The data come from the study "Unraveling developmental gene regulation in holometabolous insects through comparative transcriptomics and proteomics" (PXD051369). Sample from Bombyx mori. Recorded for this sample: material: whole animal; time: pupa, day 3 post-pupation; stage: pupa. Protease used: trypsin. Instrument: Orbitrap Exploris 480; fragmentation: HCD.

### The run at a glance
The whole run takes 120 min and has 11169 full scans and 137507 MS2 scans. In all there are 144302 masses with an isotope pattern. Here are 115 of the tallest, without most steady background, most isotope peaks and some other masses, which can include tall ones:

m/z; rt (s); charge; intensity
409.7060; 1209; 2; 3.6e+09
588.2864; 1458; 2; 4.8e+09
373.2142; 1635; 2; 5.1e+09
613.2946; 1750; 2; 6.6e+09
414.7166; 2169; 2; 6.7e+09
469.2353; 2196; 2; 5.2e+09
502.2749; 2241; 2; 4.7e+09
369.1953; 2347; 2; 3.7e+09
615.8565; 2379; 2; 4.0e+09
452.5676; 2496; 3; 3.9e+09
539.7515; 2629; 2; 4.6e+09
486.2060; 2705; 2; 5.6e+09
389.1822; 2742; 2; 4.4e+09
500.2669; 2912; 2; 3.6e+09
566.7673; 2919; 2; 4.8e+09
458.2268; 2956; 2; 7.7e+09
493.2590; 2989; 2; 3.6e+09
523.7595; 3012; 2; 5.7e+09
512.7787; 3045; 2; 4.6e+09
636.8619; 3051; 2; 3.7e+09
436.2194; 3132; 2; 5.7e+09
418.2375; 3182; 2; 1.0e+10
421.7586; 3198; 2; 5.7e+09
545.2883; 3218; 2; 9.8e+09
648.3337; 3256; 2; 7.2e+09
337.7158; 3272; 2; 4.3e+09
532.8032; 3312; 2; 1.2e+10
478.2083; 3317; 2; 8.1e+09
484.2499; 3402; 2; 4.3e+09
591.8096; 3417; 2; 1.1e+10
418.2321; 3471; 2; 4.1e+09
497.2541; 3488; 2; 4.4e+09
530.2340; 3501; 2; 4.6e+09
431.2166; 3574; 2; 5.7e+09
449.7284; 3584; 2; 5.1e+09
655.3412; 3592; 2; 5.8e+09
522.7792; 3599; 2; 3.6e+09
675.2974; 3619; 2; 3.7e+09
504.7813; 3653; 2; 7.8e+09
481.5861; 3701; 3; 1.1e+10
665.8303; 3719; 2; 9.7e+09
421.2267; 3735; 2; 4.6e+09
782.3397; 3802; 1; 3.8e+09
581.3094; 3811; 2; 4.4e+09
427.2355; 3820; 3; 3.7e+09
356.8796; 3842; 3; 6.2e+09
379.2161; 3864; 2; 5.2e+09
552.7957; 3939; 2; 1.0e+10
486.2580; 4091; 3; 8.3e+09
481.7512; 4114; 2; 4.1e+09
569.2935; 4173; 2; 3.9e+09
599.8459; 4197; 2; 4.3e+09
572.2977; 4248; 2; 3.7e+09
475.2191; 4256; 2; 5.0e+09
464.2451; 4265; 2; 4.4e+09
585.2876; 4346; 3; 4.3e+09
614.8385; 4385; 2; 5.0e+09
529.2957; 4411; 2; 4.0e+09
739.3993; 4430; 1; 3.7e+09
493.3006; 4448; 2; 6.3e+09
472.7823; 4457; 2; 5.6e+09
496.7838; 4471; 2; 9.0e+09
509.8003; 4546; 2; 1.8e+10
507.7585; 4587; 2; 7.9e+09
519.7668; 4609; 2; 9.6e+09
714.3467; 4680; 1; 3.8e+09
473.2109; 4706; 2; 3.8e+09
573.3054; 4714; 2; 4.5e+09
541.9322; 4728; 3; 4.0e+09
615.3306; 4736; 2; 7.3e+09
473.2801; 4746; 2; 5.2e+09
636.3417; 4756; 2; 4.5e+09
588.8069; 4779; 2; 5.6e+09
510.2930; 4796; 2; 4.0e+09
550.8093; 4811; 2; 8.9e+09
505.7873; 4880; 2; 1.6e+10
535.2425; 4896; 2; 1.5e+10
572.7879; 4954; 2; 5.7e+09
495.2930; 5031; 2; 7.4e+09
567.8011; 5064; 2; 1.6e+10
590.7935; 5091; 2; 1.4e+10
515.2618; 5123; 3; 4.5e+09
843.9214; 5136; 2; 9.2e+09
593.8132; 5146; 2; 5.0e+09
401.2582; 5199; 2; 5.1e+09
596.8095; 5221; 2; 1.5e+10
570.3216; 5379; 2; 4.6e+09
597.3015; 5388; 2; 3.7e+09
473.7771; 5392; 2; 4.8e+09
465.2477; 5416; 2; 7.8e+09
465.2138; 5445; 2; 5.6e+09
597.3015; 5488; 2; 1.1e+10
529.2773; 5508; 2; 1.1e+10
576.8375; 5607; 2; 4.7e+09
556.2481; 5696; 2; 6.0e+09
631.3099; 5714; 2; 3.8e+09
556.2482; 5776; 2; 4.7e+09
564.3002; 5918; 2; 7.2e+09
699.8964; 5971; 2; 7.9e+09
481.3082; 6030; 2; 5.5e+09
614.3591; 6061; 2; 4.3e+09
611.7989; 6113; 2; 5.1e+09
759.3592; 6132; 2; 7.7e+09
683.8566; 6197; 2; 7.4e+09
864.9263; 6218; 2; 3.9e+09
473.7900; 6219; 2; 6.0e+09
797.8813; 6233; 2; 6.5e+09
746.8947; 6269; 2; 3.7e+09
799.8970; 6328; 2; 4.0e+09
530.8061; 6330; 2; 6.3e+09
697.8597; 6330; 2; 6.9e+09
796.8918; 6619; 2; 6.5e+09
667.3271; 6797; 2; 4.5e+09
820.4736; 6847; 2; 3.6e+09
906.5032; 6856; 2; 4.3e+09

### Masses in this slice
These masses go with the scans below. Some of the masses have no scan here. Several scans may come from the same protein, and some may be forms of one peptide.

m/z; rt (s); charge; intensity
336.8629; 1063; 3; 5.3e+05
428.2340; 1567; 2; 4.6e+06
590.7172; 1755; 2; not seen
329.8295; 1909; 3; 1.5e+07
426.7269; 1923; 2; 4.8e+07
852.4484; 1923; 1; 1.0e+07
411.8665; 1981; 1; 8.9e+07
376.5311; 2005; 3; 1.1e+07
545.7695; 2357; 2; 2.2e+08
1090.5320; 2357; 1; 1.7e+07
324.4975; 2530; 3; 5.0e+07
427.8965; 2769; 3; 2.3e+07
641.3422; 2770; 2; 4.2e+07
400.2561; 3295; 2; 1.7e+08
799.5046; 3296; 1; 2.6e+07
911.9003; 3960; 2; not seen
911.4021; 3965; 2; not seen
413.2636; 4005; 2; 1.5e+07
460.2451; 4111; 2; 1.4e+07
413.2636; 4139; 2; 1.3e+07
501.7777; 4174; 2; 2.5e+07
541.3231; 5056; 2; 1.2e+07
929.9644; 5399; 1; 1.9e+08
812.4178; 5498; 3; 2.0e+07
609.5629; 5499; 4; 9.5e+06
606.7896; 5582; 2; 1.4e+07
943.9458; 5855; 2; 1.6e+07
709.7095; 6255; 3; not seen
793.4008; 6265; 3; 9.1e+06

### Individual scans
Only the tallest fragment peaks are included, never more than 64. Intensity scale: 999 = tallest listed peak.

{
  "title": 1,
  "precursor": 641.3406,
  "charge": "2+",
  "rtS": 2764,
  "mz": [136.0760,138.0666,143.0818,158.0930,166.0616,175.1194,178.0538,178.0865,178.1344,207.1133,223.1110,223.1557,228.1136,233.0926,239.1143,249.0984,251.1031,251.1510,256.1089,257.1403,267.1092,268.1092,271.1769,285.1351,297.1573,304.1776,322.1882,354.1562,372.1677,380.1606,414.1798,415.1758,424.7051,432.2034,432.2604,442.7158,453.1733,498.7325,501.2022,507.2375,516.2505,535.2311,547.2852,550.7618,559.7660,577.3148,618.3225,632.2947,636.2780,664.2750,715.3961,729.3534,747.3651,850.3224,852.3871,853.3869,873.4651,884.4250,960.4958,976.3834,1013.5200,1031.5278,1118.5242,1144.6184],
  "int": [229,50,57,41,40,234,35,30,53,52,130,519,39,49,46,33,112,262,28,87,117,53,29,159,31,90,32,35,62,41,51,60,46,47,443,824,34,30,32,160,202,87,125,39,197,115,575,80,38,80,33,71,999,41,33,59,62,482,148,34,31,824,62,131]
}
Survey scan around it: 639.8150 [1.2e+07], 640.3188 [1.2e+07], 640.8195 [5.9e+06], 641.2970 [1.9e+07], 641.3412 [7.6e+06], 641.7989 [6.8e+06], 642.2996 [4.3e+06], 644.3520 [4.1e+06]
Leading candidate: HIASGTALVPC[Carbamidomethyl]R, near certain
Protein: ATP-citrate synthase (A0A8R2R5N8)
Peak identities: {"158.0930": "y1-NH3", "175.1194": "y1", "223.1557": "a2", "251.1510": "b2", "304.1776": "b3-H2O", "322.1882": "b3", "415.1758": "y3-NH3", "432.2034": "y3", "715.3961": "y6", "873.4651": "y8", "960.4958": "y9", "1013.5200": "y10-H2O", "1031.5278": "y10", "1144.6184": "y11"}

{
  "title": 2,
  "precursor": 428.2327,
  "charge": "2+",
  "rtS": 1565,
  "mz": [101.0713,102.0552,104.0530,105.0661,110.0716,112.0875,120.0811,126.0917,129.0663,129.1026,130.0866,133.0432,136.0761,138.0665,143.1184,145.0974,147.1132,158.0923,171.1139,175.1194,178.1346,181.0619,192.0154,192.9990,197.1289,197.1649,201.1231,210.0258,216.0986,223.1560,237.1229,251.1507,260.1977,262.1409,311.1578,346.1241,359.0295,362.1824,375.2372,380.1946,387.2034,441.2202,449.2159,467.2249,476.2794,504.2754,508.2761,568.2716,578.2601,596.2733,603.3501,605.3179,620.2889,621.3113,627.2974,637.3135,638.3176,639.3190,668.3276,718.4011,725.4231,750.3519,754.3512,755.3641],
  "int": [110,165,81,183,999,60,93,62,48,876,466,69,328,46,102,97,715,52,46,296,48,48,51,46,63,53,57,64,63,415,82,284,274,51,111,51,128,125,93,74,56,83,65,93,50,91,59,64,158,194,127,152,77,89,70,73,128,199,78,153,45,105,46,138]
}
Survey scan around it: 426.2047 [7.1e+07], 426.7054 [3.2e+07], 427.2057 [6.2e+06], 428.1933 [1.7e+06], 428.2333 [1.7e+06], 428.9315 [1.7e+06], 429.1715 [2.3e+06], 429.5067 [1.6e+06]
Leading candidate: HIESELK, very likely
Protein: Proteasomal ATPase-associated factor 1 (A0A8R2ANJ9)
Peak identities: {"102.0552": "imm(E)", "110.0716": "imm(H)", "129.1026": "y1-H2O", "130.0866": "y1-NH3", "147.1132": "y1", "223.1560": "a2", "251.1507": "b2", "260.1977": "y2", "346.1241": "int ESE", "362.1824": "b3-H2O", "380.1946": "b3", "449.2159": "b4-H2O", "467.2249": "b4", "476.2794": "y4", "568.2716": "a5", "578.2601": "b5-H2O", "596.2733": "b5", "605.3179": "y5", "718.4011": "y6"}

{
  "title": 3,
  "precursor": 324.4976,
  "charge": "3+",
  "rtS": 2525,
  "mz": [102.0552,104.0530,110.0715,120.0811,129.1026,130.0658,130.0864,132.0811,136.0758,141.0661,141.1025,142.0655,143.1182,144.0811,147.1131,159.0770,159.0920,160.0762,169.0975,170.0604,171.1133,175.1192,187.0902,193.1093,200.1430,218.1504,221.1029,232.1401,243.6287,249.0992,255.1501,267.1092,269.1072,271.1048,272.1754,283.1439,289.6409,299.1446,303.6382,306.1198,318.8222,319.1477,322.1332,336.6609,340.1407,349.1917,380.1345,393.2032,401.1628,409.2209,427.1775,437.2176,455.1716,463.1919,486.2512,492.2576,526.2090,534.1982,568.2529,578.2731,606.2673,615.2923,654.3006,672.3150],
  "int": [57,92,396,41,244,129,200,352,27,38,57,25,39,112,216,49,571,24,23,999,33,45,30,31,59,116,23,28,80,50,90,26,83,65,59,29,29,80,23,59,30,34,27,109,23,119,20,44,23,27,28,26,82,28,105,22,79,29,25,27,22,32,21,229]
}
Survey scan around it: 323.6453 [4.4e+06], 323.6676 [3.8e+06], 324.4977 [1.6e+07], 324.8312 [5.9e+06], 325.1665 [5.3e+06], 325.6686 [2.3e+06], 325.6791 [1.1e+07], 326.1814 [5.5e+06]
Leading candidate: WLGEHMAK, near certain
Protein: ATP-citrate synthase (A0A8R2R5N8)
Peak identities: {"102.0552": "imm(E)", "104.0530": "imm(M)", "110.0715": "imm(H)", "129.1026": "y1-H2O", "130.0864": "y1-NH3", "143.1182": "int LG-CO", "147.1131": "y1", "159.0920": "imm(W)", "171.1133": "int LG", "218.1504": "y2", "243.6287": "y4^2", "249.0992": "int EH-H2O", "267.1092": "int EH", "269.1072": "int HM", "272.1754": "a2", "299.1446": "y5-H2O^2", "318.8222": "parent-NH3^3", "336.6609": "y6^2", "349.1917": "y3", "393.2032": "y7^2", "437.2176": "int LGEH", "455.1716": "int GEHM", "486.2512": "y4", "615.2923": "y5", "654.3006": "y6-H2O", "672.3150": "y6"}

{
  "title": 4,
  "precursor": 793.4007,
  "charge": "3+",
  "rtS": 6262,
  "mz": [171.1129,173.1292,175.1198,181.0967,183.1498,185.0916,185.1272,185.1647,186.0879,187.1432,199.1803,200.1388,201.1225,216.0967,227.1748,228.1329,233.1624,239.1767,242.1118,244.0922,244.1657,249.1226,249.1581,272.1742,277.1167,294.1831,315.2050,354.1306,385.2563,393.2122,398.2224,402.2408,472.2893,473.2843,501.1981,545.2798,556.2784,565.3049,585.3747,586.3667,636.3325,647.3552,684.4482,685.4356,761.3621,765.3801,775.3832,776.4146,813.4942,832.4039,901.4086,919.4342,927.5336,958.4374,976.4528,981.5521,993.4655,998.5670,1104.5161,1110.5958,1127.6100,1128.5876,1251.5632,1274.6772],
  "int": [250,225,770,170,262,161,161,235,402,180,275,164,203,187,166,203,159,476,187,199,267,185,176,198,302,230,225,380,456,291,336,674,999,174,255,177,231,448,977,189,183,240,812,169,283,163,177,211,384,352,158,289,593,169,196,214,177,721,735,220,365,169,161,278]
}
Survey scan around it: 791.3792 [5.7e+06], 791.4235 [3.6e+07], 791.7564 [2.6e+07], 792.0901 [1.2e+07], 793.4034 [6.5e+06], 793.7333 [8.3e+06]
Leading candidate: LFHFTDASGQFEANEVLSPLR, near certain
Protein: HP domain-containing protein (A0A8R2HTJ3)
Peak identities: {"173.1292": "int LS-CO", "175.1198": "y1", "185.0916": "int SP", "186.0879": "int GQ", "201.1225": "int LS", "216.0967": "int ASG", "228.1329": "y4-NH3^2", "233.1624": "a2", "244.0922": "int NE", "249.1226": "int FT", "385.2563": "y3", "398.2224": "b3", "472.2893": "y4", "585.3747": "y5", "684.4482": "y6", "761.3621": "b6", "765.3801": "y14-NH3^2", "813.4942": "y7", "832.4039": "b7", "919.4342": "b8", "927.5336": "y8", "958.4374": "b9-H2O", "976.4528": "b9", "981.5521": "y9-NH3", "998.5670": "y9", "1104.5161": "b10", "1110.5958": "y10-NH3", "1127.6100": "y10", "1274.6772": "y11"}

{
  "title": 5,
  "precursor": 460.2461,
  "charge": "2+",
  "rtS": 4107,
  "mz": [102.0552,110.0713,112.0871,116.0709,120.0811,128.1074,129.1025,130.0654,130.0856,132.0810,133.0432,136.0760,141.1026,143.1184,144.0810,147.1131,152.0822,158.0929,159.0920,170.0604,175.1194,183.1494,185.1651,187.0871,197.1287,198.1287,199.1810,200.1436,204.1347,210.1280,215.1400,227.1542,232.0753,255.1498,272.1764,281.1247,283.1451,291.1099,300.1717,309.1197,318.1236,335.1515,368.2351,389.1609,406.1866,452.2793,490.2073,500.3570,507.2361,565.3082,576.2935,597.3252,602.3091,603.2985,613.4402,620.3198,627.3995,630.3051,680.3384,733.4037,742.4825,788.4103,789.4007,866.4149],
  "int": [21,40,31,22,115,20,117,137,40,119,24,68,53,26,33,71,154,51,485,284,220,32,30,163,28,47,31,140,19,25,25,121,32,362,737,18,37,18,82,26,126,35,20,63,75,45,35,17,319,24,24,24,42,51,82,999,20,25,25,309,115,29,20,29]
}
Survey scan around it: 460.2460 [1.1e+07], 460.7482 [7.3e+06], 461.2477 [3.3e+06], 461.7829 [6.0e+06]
Leading candidate: WILTAC[Carbamidomethyl]R, near certain
Protein: Proteasomal ATPase-associated factor 1 (A0A8R2ANJ9)
Peak identities: {"112.0871": "imm(R-NH3)", "133.0432": "imm(C(cam))", "158.0929": "y1-NH3", "159.0920": "imm(W)", "175.1194": "y1", "197.1287": "int LT-H2O", "215.1400": "int LT", "232.0753": "int AC[Carbamidomethyl]", "272.1764": "a2", "300.1717": "b2", "318.1236": "y2-NH3", "335.1515": "y2", "389.1609": "y3-NH3", "406.1866": "y3", "490.2073": "y4-NH3", "507.2361": "y4", "602.3091": "y5-H2O", "603.2985": "y5-NH3", "620.3198": "y5", "733.4037": "y6"}

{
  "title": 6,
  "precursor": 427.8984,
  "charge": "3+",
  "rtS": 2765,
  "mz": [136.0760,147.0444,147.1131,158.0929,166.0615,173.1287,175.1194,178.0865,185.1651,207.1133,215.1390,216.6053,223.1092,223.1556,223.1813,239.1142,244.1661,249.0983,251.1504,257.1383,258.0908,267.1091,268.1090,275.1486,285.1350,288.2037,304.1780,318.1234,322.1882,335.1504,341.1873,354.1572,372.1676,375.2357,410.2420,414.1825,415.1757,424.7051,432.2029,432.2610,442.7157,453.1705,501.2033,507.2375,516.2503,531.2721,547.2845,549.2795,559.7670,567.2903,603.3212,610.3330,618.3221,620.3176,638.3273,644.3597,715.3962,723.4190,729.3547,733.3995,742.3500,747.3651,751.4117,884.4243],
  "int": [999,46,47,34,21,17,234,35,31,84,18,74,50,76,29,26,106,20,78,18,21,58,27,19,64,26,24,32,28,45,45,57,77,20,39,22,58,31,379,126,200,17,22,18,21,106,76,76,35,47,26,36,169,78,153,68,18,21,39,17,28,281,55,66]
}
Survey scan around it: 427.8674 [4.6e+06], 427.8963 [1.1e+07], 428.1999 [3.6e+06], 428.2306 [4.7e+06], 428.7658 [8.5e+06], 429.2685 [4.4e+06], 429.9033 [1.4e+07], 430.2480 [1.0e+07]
Same neutral mass as scan 1, at another charge and at about the same time. The peaks in common include that scan's b2, b3, y1, y3 and y6.
Leading candidate: HIASGTALVPC[Carbamidomethyl]R, near certain
Protein: ATP-citrate synthase (A0A8R2R5N8)
Peak identities: {"158.0929": "y1-NH3", "175.1194": "y1", "216.6053": "y3^2", "223.1556": "a2", "251.1504": "b2", "304.1780": "b3-H2O", "318.1234": "y2-NH3", "322.1882": "b3", "335.1504": "y2", "415.1757": "y3-NH3", "432.2029": "y3", "531.2721": "y4", "549.2795": "b6-H2O", "567.2903": "b6", "610.3330": "a7", "620.3176": "b7-H2O", "638.3273": "b7", "644.3597": "y5", "715.3962": "y6", "723.4190": "a8", "733.3995": "b8-H2O", "751.4117": "b8"}

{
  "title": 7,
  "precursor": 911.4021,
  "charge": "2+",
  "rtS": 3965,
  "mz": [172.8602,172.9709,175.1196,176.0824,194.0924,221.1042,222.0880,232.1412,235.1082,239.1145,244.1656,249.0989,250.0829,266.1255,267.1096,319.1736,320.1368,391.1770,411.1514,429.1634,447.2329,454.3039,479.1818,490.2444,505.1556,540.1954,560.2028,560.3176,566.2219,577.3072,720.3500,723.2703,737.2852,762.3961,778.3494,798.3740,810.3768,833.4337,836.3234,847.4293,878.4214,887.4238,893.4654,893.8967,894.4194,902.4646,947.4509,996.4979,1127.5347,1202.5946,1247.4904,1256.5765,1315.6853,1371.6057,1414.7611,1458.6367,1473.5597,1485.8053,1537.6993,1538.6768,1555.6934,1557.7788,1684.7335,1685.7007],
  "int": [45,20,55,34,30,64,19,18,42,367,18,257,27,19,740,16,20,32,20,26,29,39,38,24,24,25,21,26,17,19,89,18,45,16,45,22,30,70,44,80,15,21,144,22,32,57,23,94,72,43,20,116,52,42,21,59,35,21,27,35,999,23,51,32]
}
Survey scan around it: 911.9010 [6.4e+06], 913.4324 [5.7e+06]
Leading candidate: HEPSDEMYLC[Carbamidomethyl]IQSGR, near certain
Protein: ATP-citrate synthase (A0A8R2R5N8)
Peak identities: {"175.1196": "y1", "232.1412": "y2", "239.1145": "a2", "249.0989": "b2-H2O", "267.1096": "b2", "319.1736": "y3", "429.1634": "int EPSD", "447.2329": "y4", "560.2028": "int PSDEM", "560.3176": "y5", "566.2219": "b5", "720.3500": "y6", "723.2703": "int PSDEMY", "778.3494": "y13^2", "833.4337": "y7", "996.4979": "y8", "1127.5347": "y9", "1256.5765": "y10", "1371.6057": "y11", "1458.6367": "y12", "1538.6768": "y13-NH3", "1555.6934": "y13", "1684.7335": "y14"}

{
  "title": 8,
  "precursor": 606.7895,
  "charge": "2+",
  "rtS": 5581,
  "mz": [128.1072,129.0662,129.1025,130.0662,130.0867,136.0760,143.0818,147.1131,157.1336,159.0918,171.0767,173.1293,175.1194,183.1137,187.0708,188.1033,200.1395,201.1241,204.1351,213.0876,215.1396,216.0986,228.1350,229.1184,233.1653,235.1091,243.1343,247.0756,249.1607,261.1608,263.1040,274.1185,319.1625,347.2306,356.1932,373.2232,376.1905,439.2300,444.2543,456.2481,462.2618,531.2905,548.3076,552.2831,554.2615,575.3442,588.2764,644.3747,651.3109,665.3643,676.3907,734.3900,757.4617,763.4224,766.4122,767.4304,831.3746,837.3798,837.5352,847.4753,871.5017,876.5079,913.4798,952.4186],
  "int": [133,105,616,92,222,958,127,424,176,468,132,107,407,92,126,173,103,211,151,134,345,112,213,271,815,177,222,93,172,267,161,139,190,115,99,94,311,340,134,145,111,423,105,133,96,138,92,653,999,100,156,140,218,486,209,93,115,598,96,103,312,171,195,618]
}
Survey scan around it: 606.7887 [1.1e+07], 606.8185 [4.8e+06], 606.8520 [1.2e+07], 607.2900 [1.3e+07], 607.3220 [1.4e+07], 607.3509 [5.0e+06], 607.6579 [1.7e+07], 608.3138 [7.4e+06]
Leading candidate: FLDWPDYTR, near certain
Protein: HP domain-containing protein (A0A8R2HTJ3)
Peak identities: {"136.0760": "imm(Y)", "159.0918": "imm(W)", "175.1194": "y1", "233.1653": "a2", "261.1608": "b2", "376.1905": "b3", "439.2300": "y3", "554.2615": "y4", "651.3109": "y5", "952.4186": "y7"}
Likely also present: NTMDFAYQLWTKDGK, charge 3, m/z 606.62; its peaks: y1 147.1131, y2 204.1351, b2 216.0986, y3 319.1625, y5 548.3076, y6 734.3900, y7 847.4753

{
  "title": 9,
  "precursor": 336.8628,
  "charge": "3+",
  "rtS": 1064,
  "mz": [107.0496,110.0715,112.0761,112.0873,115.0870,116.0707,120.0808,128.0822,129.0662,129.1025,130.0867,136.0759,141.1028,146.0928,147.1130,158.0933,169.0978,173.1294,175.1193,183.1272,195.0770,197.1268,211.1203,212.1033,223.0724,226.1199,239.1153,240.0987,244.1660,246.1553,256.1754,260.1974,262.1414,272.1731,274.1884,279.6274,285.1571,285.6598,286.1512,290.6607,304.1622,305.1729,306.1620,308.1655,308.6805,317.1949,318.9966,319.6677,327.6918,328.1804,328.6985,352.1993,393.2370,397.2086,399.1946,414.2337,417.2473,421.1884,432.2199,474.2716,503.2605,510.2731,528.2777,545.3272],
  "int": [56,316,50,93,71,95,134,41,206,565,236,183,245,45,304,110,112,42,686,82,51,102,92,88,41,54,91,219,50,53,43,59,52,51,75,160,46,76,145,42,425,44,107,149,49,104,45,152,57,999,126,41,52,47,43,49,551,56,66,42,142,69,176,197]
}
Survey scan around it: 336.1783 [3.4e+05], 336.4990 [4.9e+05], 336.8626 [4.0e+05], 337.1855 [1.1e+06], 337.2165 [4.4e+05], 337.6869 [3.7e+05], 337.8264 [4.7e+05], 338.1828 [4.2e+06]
Leading candidate: no peptide assigned

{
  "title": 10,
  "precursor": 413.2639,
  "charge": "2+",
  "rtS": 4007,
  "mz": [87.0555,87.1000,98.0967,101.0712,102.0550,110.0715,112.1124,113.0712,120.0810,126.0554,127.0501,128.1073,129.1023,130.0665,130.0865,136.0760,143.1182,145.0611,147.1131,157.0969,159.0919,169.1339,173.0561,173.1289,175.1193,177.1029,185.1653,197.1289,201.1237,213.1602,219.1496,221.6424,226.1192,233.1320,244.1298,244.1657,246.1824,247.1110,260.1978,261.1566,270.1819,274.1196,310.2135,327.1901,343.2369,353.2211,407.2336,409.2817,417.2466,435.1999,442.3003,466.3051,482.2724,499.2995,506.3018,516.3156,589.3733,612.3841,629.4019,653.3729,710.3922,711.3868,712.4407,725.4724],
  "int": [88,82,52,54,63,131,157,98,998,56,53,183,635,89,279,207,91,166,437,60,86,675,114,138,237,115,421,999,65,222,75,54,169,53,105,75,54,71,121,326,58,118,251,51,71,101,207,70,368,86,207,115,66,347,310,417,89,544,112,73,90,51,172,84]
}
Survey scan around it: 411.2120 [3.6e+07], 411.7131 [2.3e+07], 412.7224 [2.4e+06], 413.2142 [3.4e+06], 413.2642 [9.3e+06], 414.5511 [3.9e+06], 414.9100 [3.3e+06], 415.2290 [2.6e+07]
Leading candidate: [Delta:H(2)C(2)]-LGLVGVNK, likely
Protein: ATP-citrate synthase (A0A8R2R5N8), if the peptide is right
Peak identities: {"87.0555": "imm(N)", "112.1124": "a1", "129.1023": "y1-H2O", "130.0865": "y1-NH3", "147.1131": "y1", "169.1339": "a2", "197.1289": "b2", "244.1298": "y2-NH3", "261.1566": "y2", "270.1819": "int GLV", "310.2135": "b3", "409.2817": "b4", "417.2466": "y4", "466.3051": "b5", "516.3156": "y5", "629.4019": "y6"}

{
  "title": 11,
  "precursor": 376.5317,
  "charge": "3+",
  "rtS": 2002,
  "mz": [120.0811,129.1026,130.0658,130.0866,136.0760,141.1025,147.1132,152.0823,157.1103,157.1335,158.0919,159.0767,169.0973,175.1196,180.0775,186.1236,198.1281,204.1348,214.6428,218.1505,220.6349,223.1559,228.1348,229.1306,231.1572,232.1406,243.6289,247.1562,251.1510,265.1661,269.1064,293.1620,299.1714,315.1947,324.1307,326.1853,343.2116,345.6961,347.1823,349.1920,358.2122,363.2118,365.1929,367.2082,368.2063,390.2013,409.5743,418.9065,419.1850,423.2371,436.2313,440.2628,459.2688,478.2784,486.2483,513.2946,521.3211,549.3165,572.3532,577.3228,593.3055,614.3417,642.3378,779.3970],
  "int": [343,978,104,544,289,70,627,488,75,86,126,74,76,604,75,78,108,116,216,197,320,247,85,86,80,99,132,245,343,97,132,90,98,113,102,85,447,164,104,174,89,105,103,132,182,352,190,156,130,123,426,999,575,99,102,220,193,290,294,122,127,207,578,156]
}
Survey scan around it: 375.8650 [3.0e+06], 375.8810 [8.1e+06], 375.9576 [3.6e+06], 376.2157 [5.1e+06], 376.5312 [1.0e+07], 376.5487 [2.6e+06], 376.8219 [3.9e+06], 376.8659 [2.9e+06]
Relative to scan 3, the neutral mass is about 156.10 Da heavier. Recurring here: that scan's y1, y2, y3, y4 and y4^2.
Leading candidate: RWLGEHMAK, near certain
Protein: ATP-citrate synthase (A0A8R2R5N8)
Peak identities: {"129.1026": "y1-H2O", "130.0866": "y1-NH3", "147.1132": "y1", "218.1505": "y2", "243.6289": "y4^2", "315.1947": "a2", "324.1307": "int GEH", "349.1920": "y3", "390.2013": "b6^2", "486.2483": "y4", "513.2946": "b4", "614.3417": "a5", "642.3378": "b5", "779.3970": "b6"}
Likely also present: HLNALHPPAR, charge 3, m/z 375.88; its peaks: y1 175.1196, b2 251.1510, y3 343.2116, b3 365.1929, b4 436.2313, y4 440.2628, b5 549.3165, y5 577.3228

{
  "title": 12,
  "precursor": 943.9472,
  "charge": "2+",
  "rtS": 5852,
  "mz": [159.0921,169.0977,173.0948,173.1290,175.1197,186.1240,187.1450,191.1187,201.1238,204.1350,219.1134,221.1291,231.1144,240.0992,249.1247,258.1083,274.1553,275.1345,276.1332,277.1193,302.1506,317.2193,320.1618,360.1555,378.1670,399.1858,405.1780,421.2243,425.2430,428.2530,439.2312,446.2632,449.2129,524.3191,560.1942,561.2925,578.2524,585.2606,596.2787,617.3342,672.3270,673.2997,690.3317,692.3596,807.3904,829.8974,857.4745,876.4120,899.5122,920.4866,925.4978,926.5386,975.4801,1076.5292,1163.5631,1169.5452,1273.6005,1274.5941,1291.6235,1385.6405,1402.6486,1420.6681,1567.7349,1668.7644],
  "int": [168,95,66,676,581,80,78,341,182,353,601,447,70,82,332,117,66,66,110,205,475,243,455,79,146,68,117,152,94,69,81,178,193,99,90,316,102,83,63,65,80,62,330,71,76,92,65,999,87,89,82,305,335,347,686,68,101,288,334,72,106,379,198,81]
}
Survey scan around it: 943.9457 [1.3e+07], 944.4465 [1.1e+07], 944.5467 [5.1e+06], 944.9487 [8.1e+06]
Leading candidate: FATFEQSTVWEDELGK, near certain
Protein: ATP-citrate synthase (A0A8R2R5N8)
Peak identities: {"159.0921": "imm(W)", "173.1290": "int TV-CO", "186.1240": "y2-H2O", "191.1187": "a2", "201.1238": "int TV", "204.1350": "y2", "219.1134": "b2", "221.1291": "int TF-CO", "231.1144": "int TF-H2O", "240.0992": "int EQ-H2O", "249.1247": "int TF", "258.1083": "int EQ", "277.1193": "int FE", "302.1506": "b3-H2O", "317.2193": "y3", "320.1618": "b3", "360.1555": "int TFE-H2O", "378.1670": "int TFE", "405.1780": "int FEQ", "428.2530": "y4-H2O", "446.2632": "y4", "561.2925": "y5", "596.2787": "b5", "672.3270": "y6-H2O", "673.2997": "y6-NH3", "690.3317": "y6", "876.4120": "y7", "975.4801": "y8", "1076.5292": "y9", "1163.5631": "y10", "1273.6005": "y11-H2O", "1274.5941": "y11-NH3", "1291.6235": "y11", "1402.6486": "y12-H2O", "1420.6681": "y12", "1567.7349": "y13"}

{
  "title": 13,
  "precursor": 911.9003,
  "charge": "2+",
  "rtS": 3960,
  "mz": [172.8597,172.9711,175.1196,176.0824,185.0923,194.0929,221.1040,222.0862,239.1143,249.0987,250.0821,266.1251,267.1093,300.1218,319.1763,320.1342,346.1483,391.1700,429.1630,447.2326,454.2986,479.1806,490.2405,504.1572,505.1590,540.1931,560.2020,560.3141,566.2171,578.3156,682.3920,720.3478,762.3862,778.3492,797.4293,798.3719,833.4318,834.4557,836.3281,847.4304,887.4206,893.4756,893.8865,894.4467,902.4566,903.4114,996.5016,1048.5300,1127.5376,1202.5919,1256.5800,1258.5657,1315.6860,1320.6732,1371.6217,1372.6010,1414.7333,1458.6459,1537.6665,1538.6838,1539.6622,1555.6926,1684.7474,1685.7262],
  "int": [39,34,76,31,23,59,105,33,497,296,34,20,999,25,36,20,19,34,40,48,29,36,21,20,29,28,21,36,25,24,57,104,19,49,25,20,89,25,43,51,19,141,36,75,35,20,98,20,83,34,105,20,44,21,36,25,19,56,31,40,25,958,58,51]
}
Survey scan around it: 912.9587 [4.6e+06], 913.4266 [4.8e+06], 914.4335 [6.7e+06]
Leading candidate: HEPSDEMYLC[Carbamidomethyl]IQSGR isolated at M+1, near certain
Protein: ATP-citrate synthase (A0A8R2R5N8)
Peak identities: {"175.1196": "y1", "185.0923": "int PS", "239.1143": "a2", "249.0987": "b2-H2O", "267.1093": "b2", "300.1218": "int PSD", "319.1763": "y3", "346.1483": "b3-H2O", "429.1630": "int EPSD", "447.2326": "y4", "490.2405": "y8-NH3^2", "560.2020": "int PSDEM", "560.3141": "y5", "566.2171": "b5", "720.3478": "y6", "778.3492": "y13^2", "833.4318": "y7", "996.5016": "y8", "1127.5376": "y9", "1256.5800": "y10", "1458.6459": "y12", "1555.6926": "y13", "1684.7474": "y14"}

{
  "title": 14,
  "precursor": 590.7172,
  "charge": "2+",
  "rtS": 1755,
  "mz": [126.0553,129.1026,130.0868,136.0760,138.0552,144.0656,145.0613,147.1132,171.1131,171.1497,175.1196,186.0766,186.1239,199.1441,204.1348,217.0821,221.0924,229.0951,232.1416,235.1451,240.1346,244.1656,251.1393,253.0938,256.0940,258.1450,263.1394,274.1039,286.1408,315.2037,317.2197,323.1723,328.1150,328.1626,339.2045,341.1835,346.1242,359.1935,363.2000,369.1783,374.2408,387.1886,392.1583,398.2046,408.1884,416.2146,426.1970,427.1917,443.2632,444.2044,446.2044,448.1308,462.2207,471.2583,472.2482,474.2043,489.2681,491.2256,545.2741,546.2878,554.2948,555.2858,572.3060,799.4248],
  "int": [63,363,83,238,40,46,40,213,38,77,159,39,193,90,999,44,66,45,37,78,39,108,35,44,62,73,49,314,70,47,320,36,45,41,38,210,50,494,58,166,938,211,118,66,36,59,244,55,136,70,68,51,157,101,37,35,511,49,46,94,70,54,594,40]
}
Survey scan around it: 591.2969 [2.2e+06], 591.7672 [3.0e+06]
Leading candidate: unknown

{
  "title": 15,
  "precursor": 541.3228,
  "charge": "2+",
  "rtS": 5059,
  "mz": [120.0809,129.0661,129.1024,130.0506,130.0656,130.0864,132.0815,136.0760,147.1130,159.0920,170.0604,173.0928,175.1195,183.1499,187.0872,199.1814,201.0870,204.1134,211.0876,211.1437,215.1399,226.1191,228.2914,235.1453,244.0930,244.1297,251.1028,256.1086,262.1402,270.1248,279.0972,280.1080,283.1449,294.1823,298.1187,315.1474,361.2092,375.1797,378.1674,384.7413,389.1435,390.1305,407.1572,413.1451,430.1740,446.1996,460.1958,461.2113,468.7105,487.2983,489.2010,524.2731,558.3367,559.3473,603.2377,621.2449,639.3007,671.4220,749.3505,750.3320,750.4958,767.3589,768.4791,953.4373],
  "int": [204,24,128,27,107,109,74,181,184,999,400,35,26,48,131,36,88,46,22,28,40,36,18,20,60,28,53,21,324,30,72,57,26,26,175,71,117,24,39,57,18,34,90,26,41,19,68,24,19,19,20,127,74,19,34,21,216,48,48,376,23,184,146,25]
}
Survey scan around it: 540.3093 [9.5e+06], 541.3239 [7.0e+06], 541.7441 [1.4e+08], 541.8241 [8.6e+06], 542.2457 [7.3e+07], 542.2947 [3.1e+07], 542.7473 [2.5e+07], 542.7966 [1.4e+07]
Leading candidate: AELPLAALQR, very likely
Protein: HP domain-containing protein (A0A8R2HTJ3)
Peak identities: {"173.0928": "a2", "175.1195": "y1", "201.0870": "b2", "384.7413": "y7^2", "487.2983": "y4", "558.3367": "y5", "671.4220": "y6", "768.4791": "y7"}

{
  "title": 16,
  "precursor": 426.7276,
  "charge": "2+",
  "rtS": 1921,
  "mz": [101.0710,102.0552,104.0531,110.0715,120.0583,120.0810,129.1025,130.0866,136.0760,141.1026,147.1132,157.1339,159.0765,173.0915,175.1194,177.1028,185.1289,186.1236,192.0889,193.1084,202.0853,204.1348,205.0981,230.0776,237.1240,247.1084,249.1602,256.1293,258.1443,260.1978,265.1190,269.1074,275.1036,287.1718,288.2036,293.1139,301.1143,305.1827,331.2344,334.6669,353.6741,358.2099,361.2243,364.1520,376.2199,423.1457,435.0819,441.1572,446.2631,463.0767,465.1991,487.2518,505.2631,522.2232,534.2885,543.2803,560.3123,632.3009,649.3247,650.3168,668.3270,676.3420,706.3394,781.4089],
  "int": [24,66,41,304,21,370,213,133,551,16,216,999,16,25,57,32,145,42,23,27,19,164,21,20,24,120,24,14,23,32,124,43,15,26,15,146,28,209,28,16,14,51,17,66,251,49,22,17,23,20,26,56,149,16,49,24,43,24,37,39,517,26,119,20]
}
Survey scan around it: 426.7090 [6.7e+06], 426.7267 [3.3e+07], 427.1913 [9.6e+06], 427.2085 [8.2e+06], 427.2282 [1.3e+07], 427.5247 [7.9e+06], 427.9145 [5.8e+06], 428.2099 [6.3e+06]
Leading candidate: AIYEATGK, near certain
Protein: ATP-citrate synthase (A0A8R2R5N8)
Peak identities: {"102.0552": "imm(E)", "129.1025": "y1-H2O", "130.0866": "y1-NH3", "136.0760": "imm(Y)", "147.1132": "y1", "157.1339": "a2", "159.0765": "int TG", "173.0915": "int AT", "185.1289": "b2", "186.1236": "y2-H2O", "204.1348": "y2", "265.1190": "int YE-CO", "275.1036": "int YE-H2O", "287.1718": "y3-H2O", "293.1139": "int YE", "305.1827": "y3", "334.6669": "y6^2", "358.2099": "y4-H2O", "364.1520": "int YEA", "376.2199": "y4", "465.1991": "int YEAT", "487.2518": "y5-H2O", "505.2631": "y5", "649.3247": "b6", "650.3168": "y6-H2O", "668.3270": "y6", "706.3394": "b7", "781.4089": "y7"}

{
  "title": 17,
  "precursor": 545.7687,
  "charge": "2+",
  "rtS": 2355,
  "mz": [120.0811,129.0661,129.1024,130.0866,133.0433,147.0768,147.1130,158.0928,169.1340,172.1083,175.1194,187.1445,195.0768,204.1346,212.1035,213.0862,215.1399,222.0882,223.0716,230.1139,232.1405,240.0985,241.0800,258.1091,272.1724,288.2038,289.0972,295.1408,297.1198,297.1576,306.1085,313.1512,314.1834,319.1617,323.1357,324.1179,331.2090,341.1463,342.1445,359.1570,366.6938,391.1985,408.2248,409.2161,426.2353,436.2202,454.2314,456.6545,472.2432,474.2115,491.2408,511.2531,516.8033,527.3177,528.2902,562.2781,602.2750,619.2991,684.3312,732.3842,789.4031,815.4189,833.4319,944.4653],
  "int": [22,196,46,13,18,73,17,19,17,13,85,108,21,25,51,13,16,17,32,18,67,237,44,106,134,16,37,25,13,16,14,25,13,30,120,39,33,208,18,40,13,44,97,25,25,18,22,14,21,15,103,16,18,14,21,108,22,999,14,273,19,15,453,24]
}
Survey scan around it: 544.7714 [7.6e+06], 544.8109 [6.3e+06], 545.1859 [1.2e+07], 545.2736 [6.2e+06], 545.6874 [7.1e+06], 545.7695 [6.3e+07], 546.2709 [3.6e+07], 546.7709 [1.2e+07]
Leading candidate: EQTIGAC[Carbamidomethyl]VGR, near certain
Protein: ATP-citrate synthase (A0A8R2R5N8)
Peak identities: {"129.0661": "int GA", "133.0433": "imm(C(cam))", "158.0928": "y1-NH3", "175.1194": "y1", "187.1445": "int TI-CO", "215.1399": "int TI", "230.1139": "a2", "232.1405": "y2", "240.0985": "b2-H2O", "241.0800": "b2-NH3", "258.1091": "b2", "289.0972": "int GAC[Carbamidomethyl]", "314.1834": "y3-NH3", "331.2090": "y3", "341.1463": "b3-H2O", "359.1570": "b3", "366.6938": "y7^2", "454.2314": "b4-H2O", "472.2432": "b4", "474.2115": "y4-NH3", "491.2408": "y4", "511.2531": "b5-H2O", "562.2781": "y5", "602.2750": "y6-NH3", "619.2991": "y6", "732.3842": "y7", "815.4189": "y8-H2O", "833.4319": "y8", "944.4653": "y9-NH3"}

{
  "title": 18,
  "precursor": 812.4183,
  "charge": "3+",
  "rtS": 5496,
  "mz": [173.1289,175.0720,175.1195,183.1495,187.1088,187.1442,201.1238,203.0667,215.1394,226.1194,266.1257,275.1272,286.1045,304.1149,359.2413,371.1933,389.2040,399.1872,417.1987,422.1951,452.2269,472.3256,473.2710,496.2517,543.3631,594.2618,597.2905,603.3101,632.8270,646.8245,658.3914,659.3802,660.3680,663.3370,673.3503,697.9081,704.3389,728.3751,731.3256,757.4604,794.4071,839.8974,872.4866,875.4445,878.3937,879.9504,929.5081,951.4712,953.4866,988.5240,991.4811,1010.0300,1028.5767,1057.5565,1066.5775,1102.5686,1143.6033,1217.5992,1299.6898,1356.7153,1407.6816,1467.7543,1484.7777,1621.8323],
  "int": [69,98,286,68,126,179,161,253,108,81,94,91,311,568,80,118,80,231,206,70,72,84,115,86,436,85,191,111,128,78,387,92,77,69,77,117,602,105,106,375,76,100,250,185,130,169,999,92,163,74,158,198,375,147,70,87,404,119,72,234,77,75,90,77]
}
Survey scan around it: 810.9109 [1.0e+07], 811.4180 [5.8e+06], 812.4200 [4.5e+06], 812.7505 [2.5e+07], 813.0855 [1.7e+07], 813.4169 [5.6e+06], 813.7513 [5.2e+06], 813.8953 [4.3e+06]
Leading candidate: SDTILFHHQGGVDVGDVDALAIR, near certain
Protein: ATP-citrate synthase (A0A8R2R5N8)
Peak identities: {"175.0720": "a2", "175.1195": "y1", "187.1442": "int TI-CO", "203.0667": "b2", "215.1394": "int TI", "266.1257": "int HQ", "275.1272": "int HH", "286.1045": "b3-H2O", "304.1149": "b3", "359.2413": "y3", "371.1933": "int GVDV", "389.2040": "a4", "399.1872": "b4-H2O", "417.1987": "b4", "422.1951": "int FHH", "472.3256": "y4", "543.3631": "y5", "597.2905": "b11^2", "646.8245": "b12^2", "658.3914": "y6", "704.3389": "b13^2", "757.4604": "y7", "839.8974": "b16^2", "872.4866": "y8", "879.9504": "y17^2", "929.5081": "y9", "951.4712": "b8", "953.4866": "y18^2", "1010.0300": "y19^2", "1028.5767": "y10", "1057.5565": "y20-H2O^2", "1066.5775": "y20^2", "1143.6033": "y11", "1299.6898": "y13", "1356.7153": "y14", "1407.6816": "b13", "1467.7543": "y15-NH3", "1484.7777": "y15", "1621.8323": "y16"}

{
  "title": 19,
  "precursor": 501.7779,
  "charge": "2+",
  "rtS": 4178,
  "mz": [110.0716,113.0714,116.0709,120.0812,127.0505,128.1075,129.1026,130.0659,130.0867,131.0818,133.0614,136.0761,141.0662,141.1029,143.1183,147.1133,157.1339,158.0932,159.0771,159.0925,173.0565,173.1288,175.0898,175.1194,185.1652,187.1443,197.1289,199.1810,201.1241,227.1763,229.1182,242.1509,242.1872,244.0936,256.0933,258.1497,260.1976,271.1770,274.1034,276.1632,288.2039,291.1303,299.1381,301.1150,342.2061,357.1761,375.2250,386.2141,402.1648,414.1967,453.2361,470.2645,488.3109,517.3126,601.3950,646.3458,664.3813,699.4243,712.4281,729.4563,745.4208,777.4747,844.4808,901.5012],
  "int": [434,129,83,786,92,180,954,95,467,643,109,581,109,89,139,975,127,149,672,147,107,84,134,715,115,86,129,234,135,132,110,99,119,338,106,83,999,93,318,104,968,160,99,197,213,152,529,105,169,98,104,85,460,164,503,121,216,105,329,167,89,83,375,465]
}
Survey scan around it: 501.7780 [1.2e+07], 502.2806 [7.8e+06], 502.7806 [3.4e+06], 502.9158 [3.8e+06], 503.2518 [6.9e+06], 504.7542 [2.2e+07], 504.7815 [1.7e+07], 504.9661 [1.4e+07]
Leading candidate: TGDQLLDLK, near certain
Protein: Proteasomal ATPase-associated factor 1 (A0A8R2ANJ9)
Peak identities: {"129.1026": "y1-H2O", "130.0867": "y1-NH3", "131.0818": "a2", "141.0662": "b2-H2O", "147.1133": "y1", "159.0771": "b2", "173.0565": "int GD", "199.1810": "int LL-CO", "201.1241": "int LD-CO", "227.1763": "int LL", "229.1182": "int LD", "242.1509": "int QL", "242.1872": "y2-H2O", "244.0936": "int DQ", "256.0933": "b3-H2O", "260.1976": "y2", "274.1034": "b3", "301.1150": "int GDQ", "342.2061": "int LLD", "357.1761": "int DQL", "375.2250": "y3", "402.1648": "b4", "414.1967": "int GDQL", "470.2645": "int DQLL", "488.3109": "y4", "601.3950": "y5", "712.4281": "y6-NH3", "729.4563": "y6", "844.4808": "y7", "901.5012": "y8"}

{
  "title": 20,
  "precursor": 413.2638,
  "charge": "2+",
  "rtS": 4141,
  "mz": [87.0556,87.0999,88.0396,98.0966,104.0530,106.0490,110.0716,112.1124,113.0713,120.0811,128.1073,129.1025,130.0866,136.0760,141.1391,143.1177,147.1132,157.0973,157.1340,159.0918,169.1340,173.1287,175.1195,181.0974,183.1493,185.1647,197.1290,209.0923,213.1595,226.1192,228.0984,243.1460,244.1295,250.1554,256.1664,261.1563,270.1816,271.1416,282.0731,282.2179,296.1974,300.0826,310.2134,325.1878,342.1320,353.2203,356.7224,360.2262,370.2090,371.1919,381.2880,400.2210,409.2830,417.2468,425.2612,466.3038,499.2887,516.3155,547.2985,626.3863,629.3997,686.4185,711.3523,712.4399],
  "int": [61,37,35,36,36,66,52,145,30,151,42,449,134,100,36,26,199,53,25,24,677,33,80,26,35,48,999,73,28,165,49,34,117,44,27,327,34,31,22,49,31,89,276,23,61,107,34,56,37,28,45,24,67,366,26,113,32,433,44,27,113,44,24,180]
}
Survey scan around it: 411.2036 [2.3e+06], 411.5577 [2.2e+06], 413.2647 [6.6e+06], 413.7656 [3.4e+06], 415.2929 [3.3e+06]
Leading candidate: [Delta:H(2)C(2)]-LGLVGVNK, very likely
Protein: ATP-citrate synthase (A0A8R2R5N8)
Peak identities: {"87.0556": "imm(N)", "112.1124": "a1", "129.1025": "y1-H2O", "130.0866": "y1-NH3", "147.1132": "y1", "157.0973": "int VG", "169.1340": "a2", "185.1647": "int LV-CO", "197.1290": "b2", "213.1595": "int LV", "243.1460": "y2-H2O", "244.1295": "y2-NH3", "256.1664": "int VGV", "261.1563": "y2", "270.1816": "int GLV", "271.1416": "int GVN", "282.2179": "a3", "310.2134": "b3", "360.2262": "y3", "370.2090": "int VGVN", "381.2880": "a4", "400.2210": "y4-NH3", "409.2830": "b4", "417.2468": "y4", "466.3038": "b5", "499.2887": "y5-NH3", "516.3155": "y5", "629.3997": "y6", "686.4185": "y7"}

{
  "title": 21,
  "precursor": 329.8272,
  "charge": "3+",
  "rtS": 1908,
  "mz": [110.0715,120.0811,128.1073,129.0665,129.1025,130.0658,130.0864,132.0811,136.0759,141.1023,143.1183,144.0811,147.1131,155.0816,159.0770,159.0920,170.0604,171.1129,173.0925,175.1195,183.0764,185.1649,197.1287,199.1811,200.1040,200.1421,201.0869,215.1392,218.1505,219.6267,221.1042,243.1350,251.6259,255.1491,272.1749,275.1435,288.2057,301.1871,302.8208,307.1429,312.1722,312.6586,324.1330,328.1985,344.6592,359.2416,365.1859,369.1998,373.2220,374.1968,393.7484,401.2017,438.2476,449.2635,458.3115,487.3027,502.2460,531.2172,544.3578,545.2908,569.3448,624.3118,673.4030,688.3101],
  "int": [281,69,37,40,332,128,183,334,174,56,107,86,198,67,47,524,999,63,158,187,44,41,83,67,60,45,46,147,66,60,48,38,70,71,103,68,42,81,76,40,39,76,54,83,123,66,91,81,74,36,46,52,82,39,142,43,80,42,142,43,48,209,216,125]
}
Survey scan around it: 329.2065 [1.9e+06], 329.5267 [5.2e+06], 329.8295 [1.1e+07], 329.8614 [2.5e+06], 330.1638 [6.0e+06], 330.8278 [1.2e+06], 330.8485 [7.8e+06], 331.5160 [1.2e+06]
Relative to scan 3, this peptide measures about 15.99 Da heavier. Recurring here: that scan's y1 and y2. Moved by the same mass, divided by the ion's charge: scan 3's y3 to 365.1859, y4 to 502.2460, y4^2 to 251.6259, y6 to 688.3101, y6^2 to 344.6592.
Leading candidate: WLGEHM[Oxidation]AK, very likely
Protein: ATP-citrate synthase (A0A8R2R5N8)
Peak identities: {"110.0715": "imm(H)", "129.1025": "y1-H2O", "130.0864": "y1-NH3", "147.1131": "y1", "159.0920": "imm(W)", "218.1505": "y2", "219.6267": "y4-CH4SO^2", "251.6259": "y4^2", "272.1749": "a2", "301.1871": "y3-CH4SO", "307.1429": "y5-H2O^2", "312.6586": "y6-CH4SO^2", "324.1330": "int GEH", "344.6592": "y6^2", "365.1859": "y3", "369.1998": "y7-CH4SO^2", "401.2017": "y7^2", "438.2476": "y4-CH4SO", "502.2460": "y4", "624.3118": "y6-CH4SO", "688.3101": "y6"}

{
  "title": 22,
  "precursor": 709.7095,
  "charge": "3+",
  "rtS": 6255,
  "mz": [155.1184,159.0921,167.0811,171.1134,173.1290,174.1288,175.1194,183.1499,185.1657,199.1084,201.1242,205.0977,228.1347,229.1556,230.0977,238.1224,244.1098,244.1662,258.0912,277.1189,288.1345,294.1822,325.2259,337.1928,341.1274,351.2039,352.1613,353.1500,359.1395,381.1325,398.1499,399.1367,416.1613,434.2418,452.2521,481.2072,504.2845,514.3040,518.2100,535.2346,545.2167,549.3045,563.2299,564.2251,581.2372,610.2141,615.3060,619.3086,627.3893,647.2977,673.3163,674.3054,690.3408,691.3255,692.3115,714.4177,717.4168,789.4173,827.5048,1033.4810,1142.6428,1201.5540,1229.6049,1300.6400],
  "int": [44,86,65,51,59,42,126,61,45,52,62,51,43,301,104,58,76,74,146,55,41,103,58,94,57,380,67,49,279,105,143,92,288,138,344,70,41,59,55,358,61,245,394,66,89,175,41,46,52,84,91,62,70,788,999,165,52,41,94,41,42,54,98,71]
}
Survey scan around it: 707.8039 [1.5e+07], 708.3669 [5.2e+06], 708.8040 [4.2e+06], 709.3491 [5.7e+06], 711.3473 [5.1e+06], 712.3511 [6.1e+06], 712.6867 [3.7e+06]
Leading candidate: VGVDSYHQVSEVLSLELPR, very likely
Protein: uS12 prolyl 3-hydroxylase (A0A8R2GDH6)
Peak identities: {"175.1194": "y1", "514.3040": "y4", "627.3893": "y5", "714.4177": "y6", "827.5048": "y7", "1142.6428": "y10", "1201.5540": "b11", "1300.6400": "b12"}

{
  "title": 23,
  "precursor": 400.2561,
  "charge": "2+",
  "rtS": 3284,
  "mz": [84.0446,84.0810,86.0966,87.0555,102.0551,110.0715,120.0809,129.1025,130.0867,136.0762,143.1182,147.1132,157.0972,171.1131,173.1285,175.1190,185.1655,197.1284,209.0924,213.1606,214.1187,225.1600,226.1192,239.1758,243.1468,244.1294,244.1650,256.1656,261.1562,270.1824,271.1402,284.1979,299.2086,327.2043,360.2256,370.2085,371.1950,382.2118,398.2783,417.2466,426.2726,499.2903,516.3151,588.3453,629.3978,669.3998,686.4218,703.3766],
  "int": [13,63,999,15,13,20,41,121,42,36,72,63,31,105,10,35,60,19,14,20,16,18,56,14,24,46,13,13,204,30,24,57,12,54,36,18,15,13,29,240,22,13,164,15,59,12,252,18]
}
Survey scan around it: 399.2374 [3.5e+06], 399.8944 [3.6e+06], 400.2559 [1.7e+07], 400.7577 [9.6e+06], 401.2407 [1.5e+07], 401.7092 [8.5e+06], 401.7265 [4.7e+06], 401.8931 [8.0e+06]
Compared with scan 20, the neutral mass is about 26.02 Da lighter. Recurring here: that scan's y1, y2, y3, y4, y5, y6 and y7. Moved by the same mass: that scan's b2 to 171.1131, b3 to 284.1979.
Leading candidate: LGLVGVNK, near certain
Protein: ATP-citrate synthase (A0A8R2R5N8)
Peak identities: {"84.0810": "imm(K-NH3)", "86.0966": "imm(L/I)", "87.0555": "imm(N)", "129.1025": "y1-H2O", "130.0867": "y1-NH3", "143.1182": "a2", "147.1132": "y1", "157.0972": "int VG", "171.1131": "b2", "185.1655": "int LV-CO", "213.1606": "int LV", "214.1187": "int VN", "243.1468": "y2-H2O", "244.1294": "y2-NH3", "256.1656": "int VGV", "261.1562": "y2", "270.1824": "int GLV", "271.1402": "int GVN", "284.1979": "b3", "327.2043": "int GLVG", "360.2256": "y3", "370.2085": "int VGVN", "417.2466": "y4", "499.2903": "y5-NH3", "516.3151": "y5", "629.3978": "y6", "669.3998": "y7-NH3", "686.4218": "y7"}

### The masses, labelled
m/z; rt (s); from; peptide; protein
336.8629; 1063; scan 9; unknown; -
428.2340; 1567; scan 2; HIESELK; Proteasomal ATPase-associated factor 1 (A0A8R2ANJ9)
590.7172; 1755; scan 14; unknown; -
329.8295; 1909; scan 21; WLGEHM[Oxidation]AK; ATP-citrate synthase (A0A8R2R5N8)
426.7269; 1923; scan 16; AIYEATGK; ATP-citrate synthase (A0A8R2R5N8)
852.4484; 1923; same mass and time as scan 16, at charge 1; AIYEATGK; ATP-citrate synthase (A0A8R2R5N8)
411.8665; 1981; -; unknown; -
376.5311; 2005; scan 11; RWLGEHMAK; ATP-citrate synthase (A0A8R2R5N8)
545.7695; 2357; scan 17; EQTIGAC[Carbamidomethyl]VGR; ATP-citrate synthase (A0A8R2R5N8)
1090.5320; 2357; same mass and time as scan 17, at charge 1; EQTIGAC[Carbamidomethyl]VGR; ATP-citrate synthase (A0A8R2R5N8)
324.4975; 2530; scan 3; WLGEHMAK; ATP-citrate synthase (A0A8R2R5N8)
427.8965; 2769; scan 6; HIASGTALVPC[Carbamidomethyl]R; ATP-citrate synthase (A0A8R2R5N8)
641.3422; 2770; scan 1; HIASGTALVPC[Carbamidomethyl]R; ATP-citrate synthase (A0A8R2R5N8)
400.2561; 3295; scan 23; LGLVGVNK; ATP-citrate synthase (A0A8R2R5N8)
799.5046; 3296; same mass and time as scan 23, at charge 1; LGLVGVNK; ATP-citrate synthase (A0A8R2R5N8)
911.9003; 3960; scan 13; HEPSDEMYLC[Carbamidomethyl]IQSGR isolated at M+1; ATP-citrate synthase (A0A8R2R5N8)
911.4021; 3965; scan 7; HEPSDEMYLC[Carbamidomethyl]IQSGR; ATP-citrate synthase (A0A8R2R5N8)
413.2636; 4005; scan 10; [Delta:H(2)C(2)]-LGLVGVNK (uncertain); ATP-citrate synthase (A0A8R2R5N8), if the peptide is right
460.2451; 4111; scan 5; WILTAC[Carbamidomethyl]R; Proteasomal ATPase-associated factor 1 (A0A8R2ANJ9)
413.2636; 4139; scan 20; [Delta:H(2)C(2)]-LGLVGVNK; ATP-citrate synthase (A0A8R2R5N8)
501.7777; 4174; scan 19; TGDQLLDLK; Proteasomal ATPase-associated factor 1 (A0A8R2ANJ9)
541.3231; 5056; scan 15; AELPLAALQR; HP domain-containing protein (A0A8R2HTJ3)
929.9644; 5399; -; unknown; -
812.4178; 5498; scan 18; SDTILFHHQGGVDVGDVDALAIR; ATP-citrate synthase (A0A8R2R5N8)
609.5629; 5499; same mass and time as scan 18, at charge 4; SDTILFHHQGGVDVGDVDALAIR; ATP-citrate synthase (A0A8R2R5N8)
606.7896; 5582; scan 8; FLDWPDYTR; HP domain-containing protein (A0A8R2HTJ3)
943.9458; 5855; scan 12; FATFEQSTVWEDELGK; ATP-citrate synthase (A0A8R2R5N8)
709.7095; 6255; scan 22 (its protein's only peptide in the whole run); VGVDSYHQVSEVLSLELPR; uS12 prolyl 3-hydroxylase (A0A8R2GDH6) (rests on one peptide)
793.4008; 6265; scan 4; LFHFTDASGQFEANEVLSPLR; HP domain-containing protein (A0A8R2HTJ3)

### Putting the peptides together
- Scans 1, 3, 6, 7, 11, 12, 13, 16, 17, 18, 20, 21 and 23: 9 peptides of ATP-citrate synthase (A0A8R2R5N8). These scans cover residues 5-12, 18-45, 68-75, 82-100, 112-126 and 128-150 of its 1087 residues. Scan 10 may belong here too.
- Scans 2, 5 and 19: 3 peptides of Proteasomal ATPase-associated factor 1 (A0A8R2ANJ9). These scans cover residues 76-82, 126-134 and 373-379 of its 396 residues.
- Scans 4, 8 and 15: 3 peptides of HP domain-containing protein (A0A8R2HTJ3). These scans cover residues 2497-2505, 2813-2833 and 2989-2998 of its 3048 residues.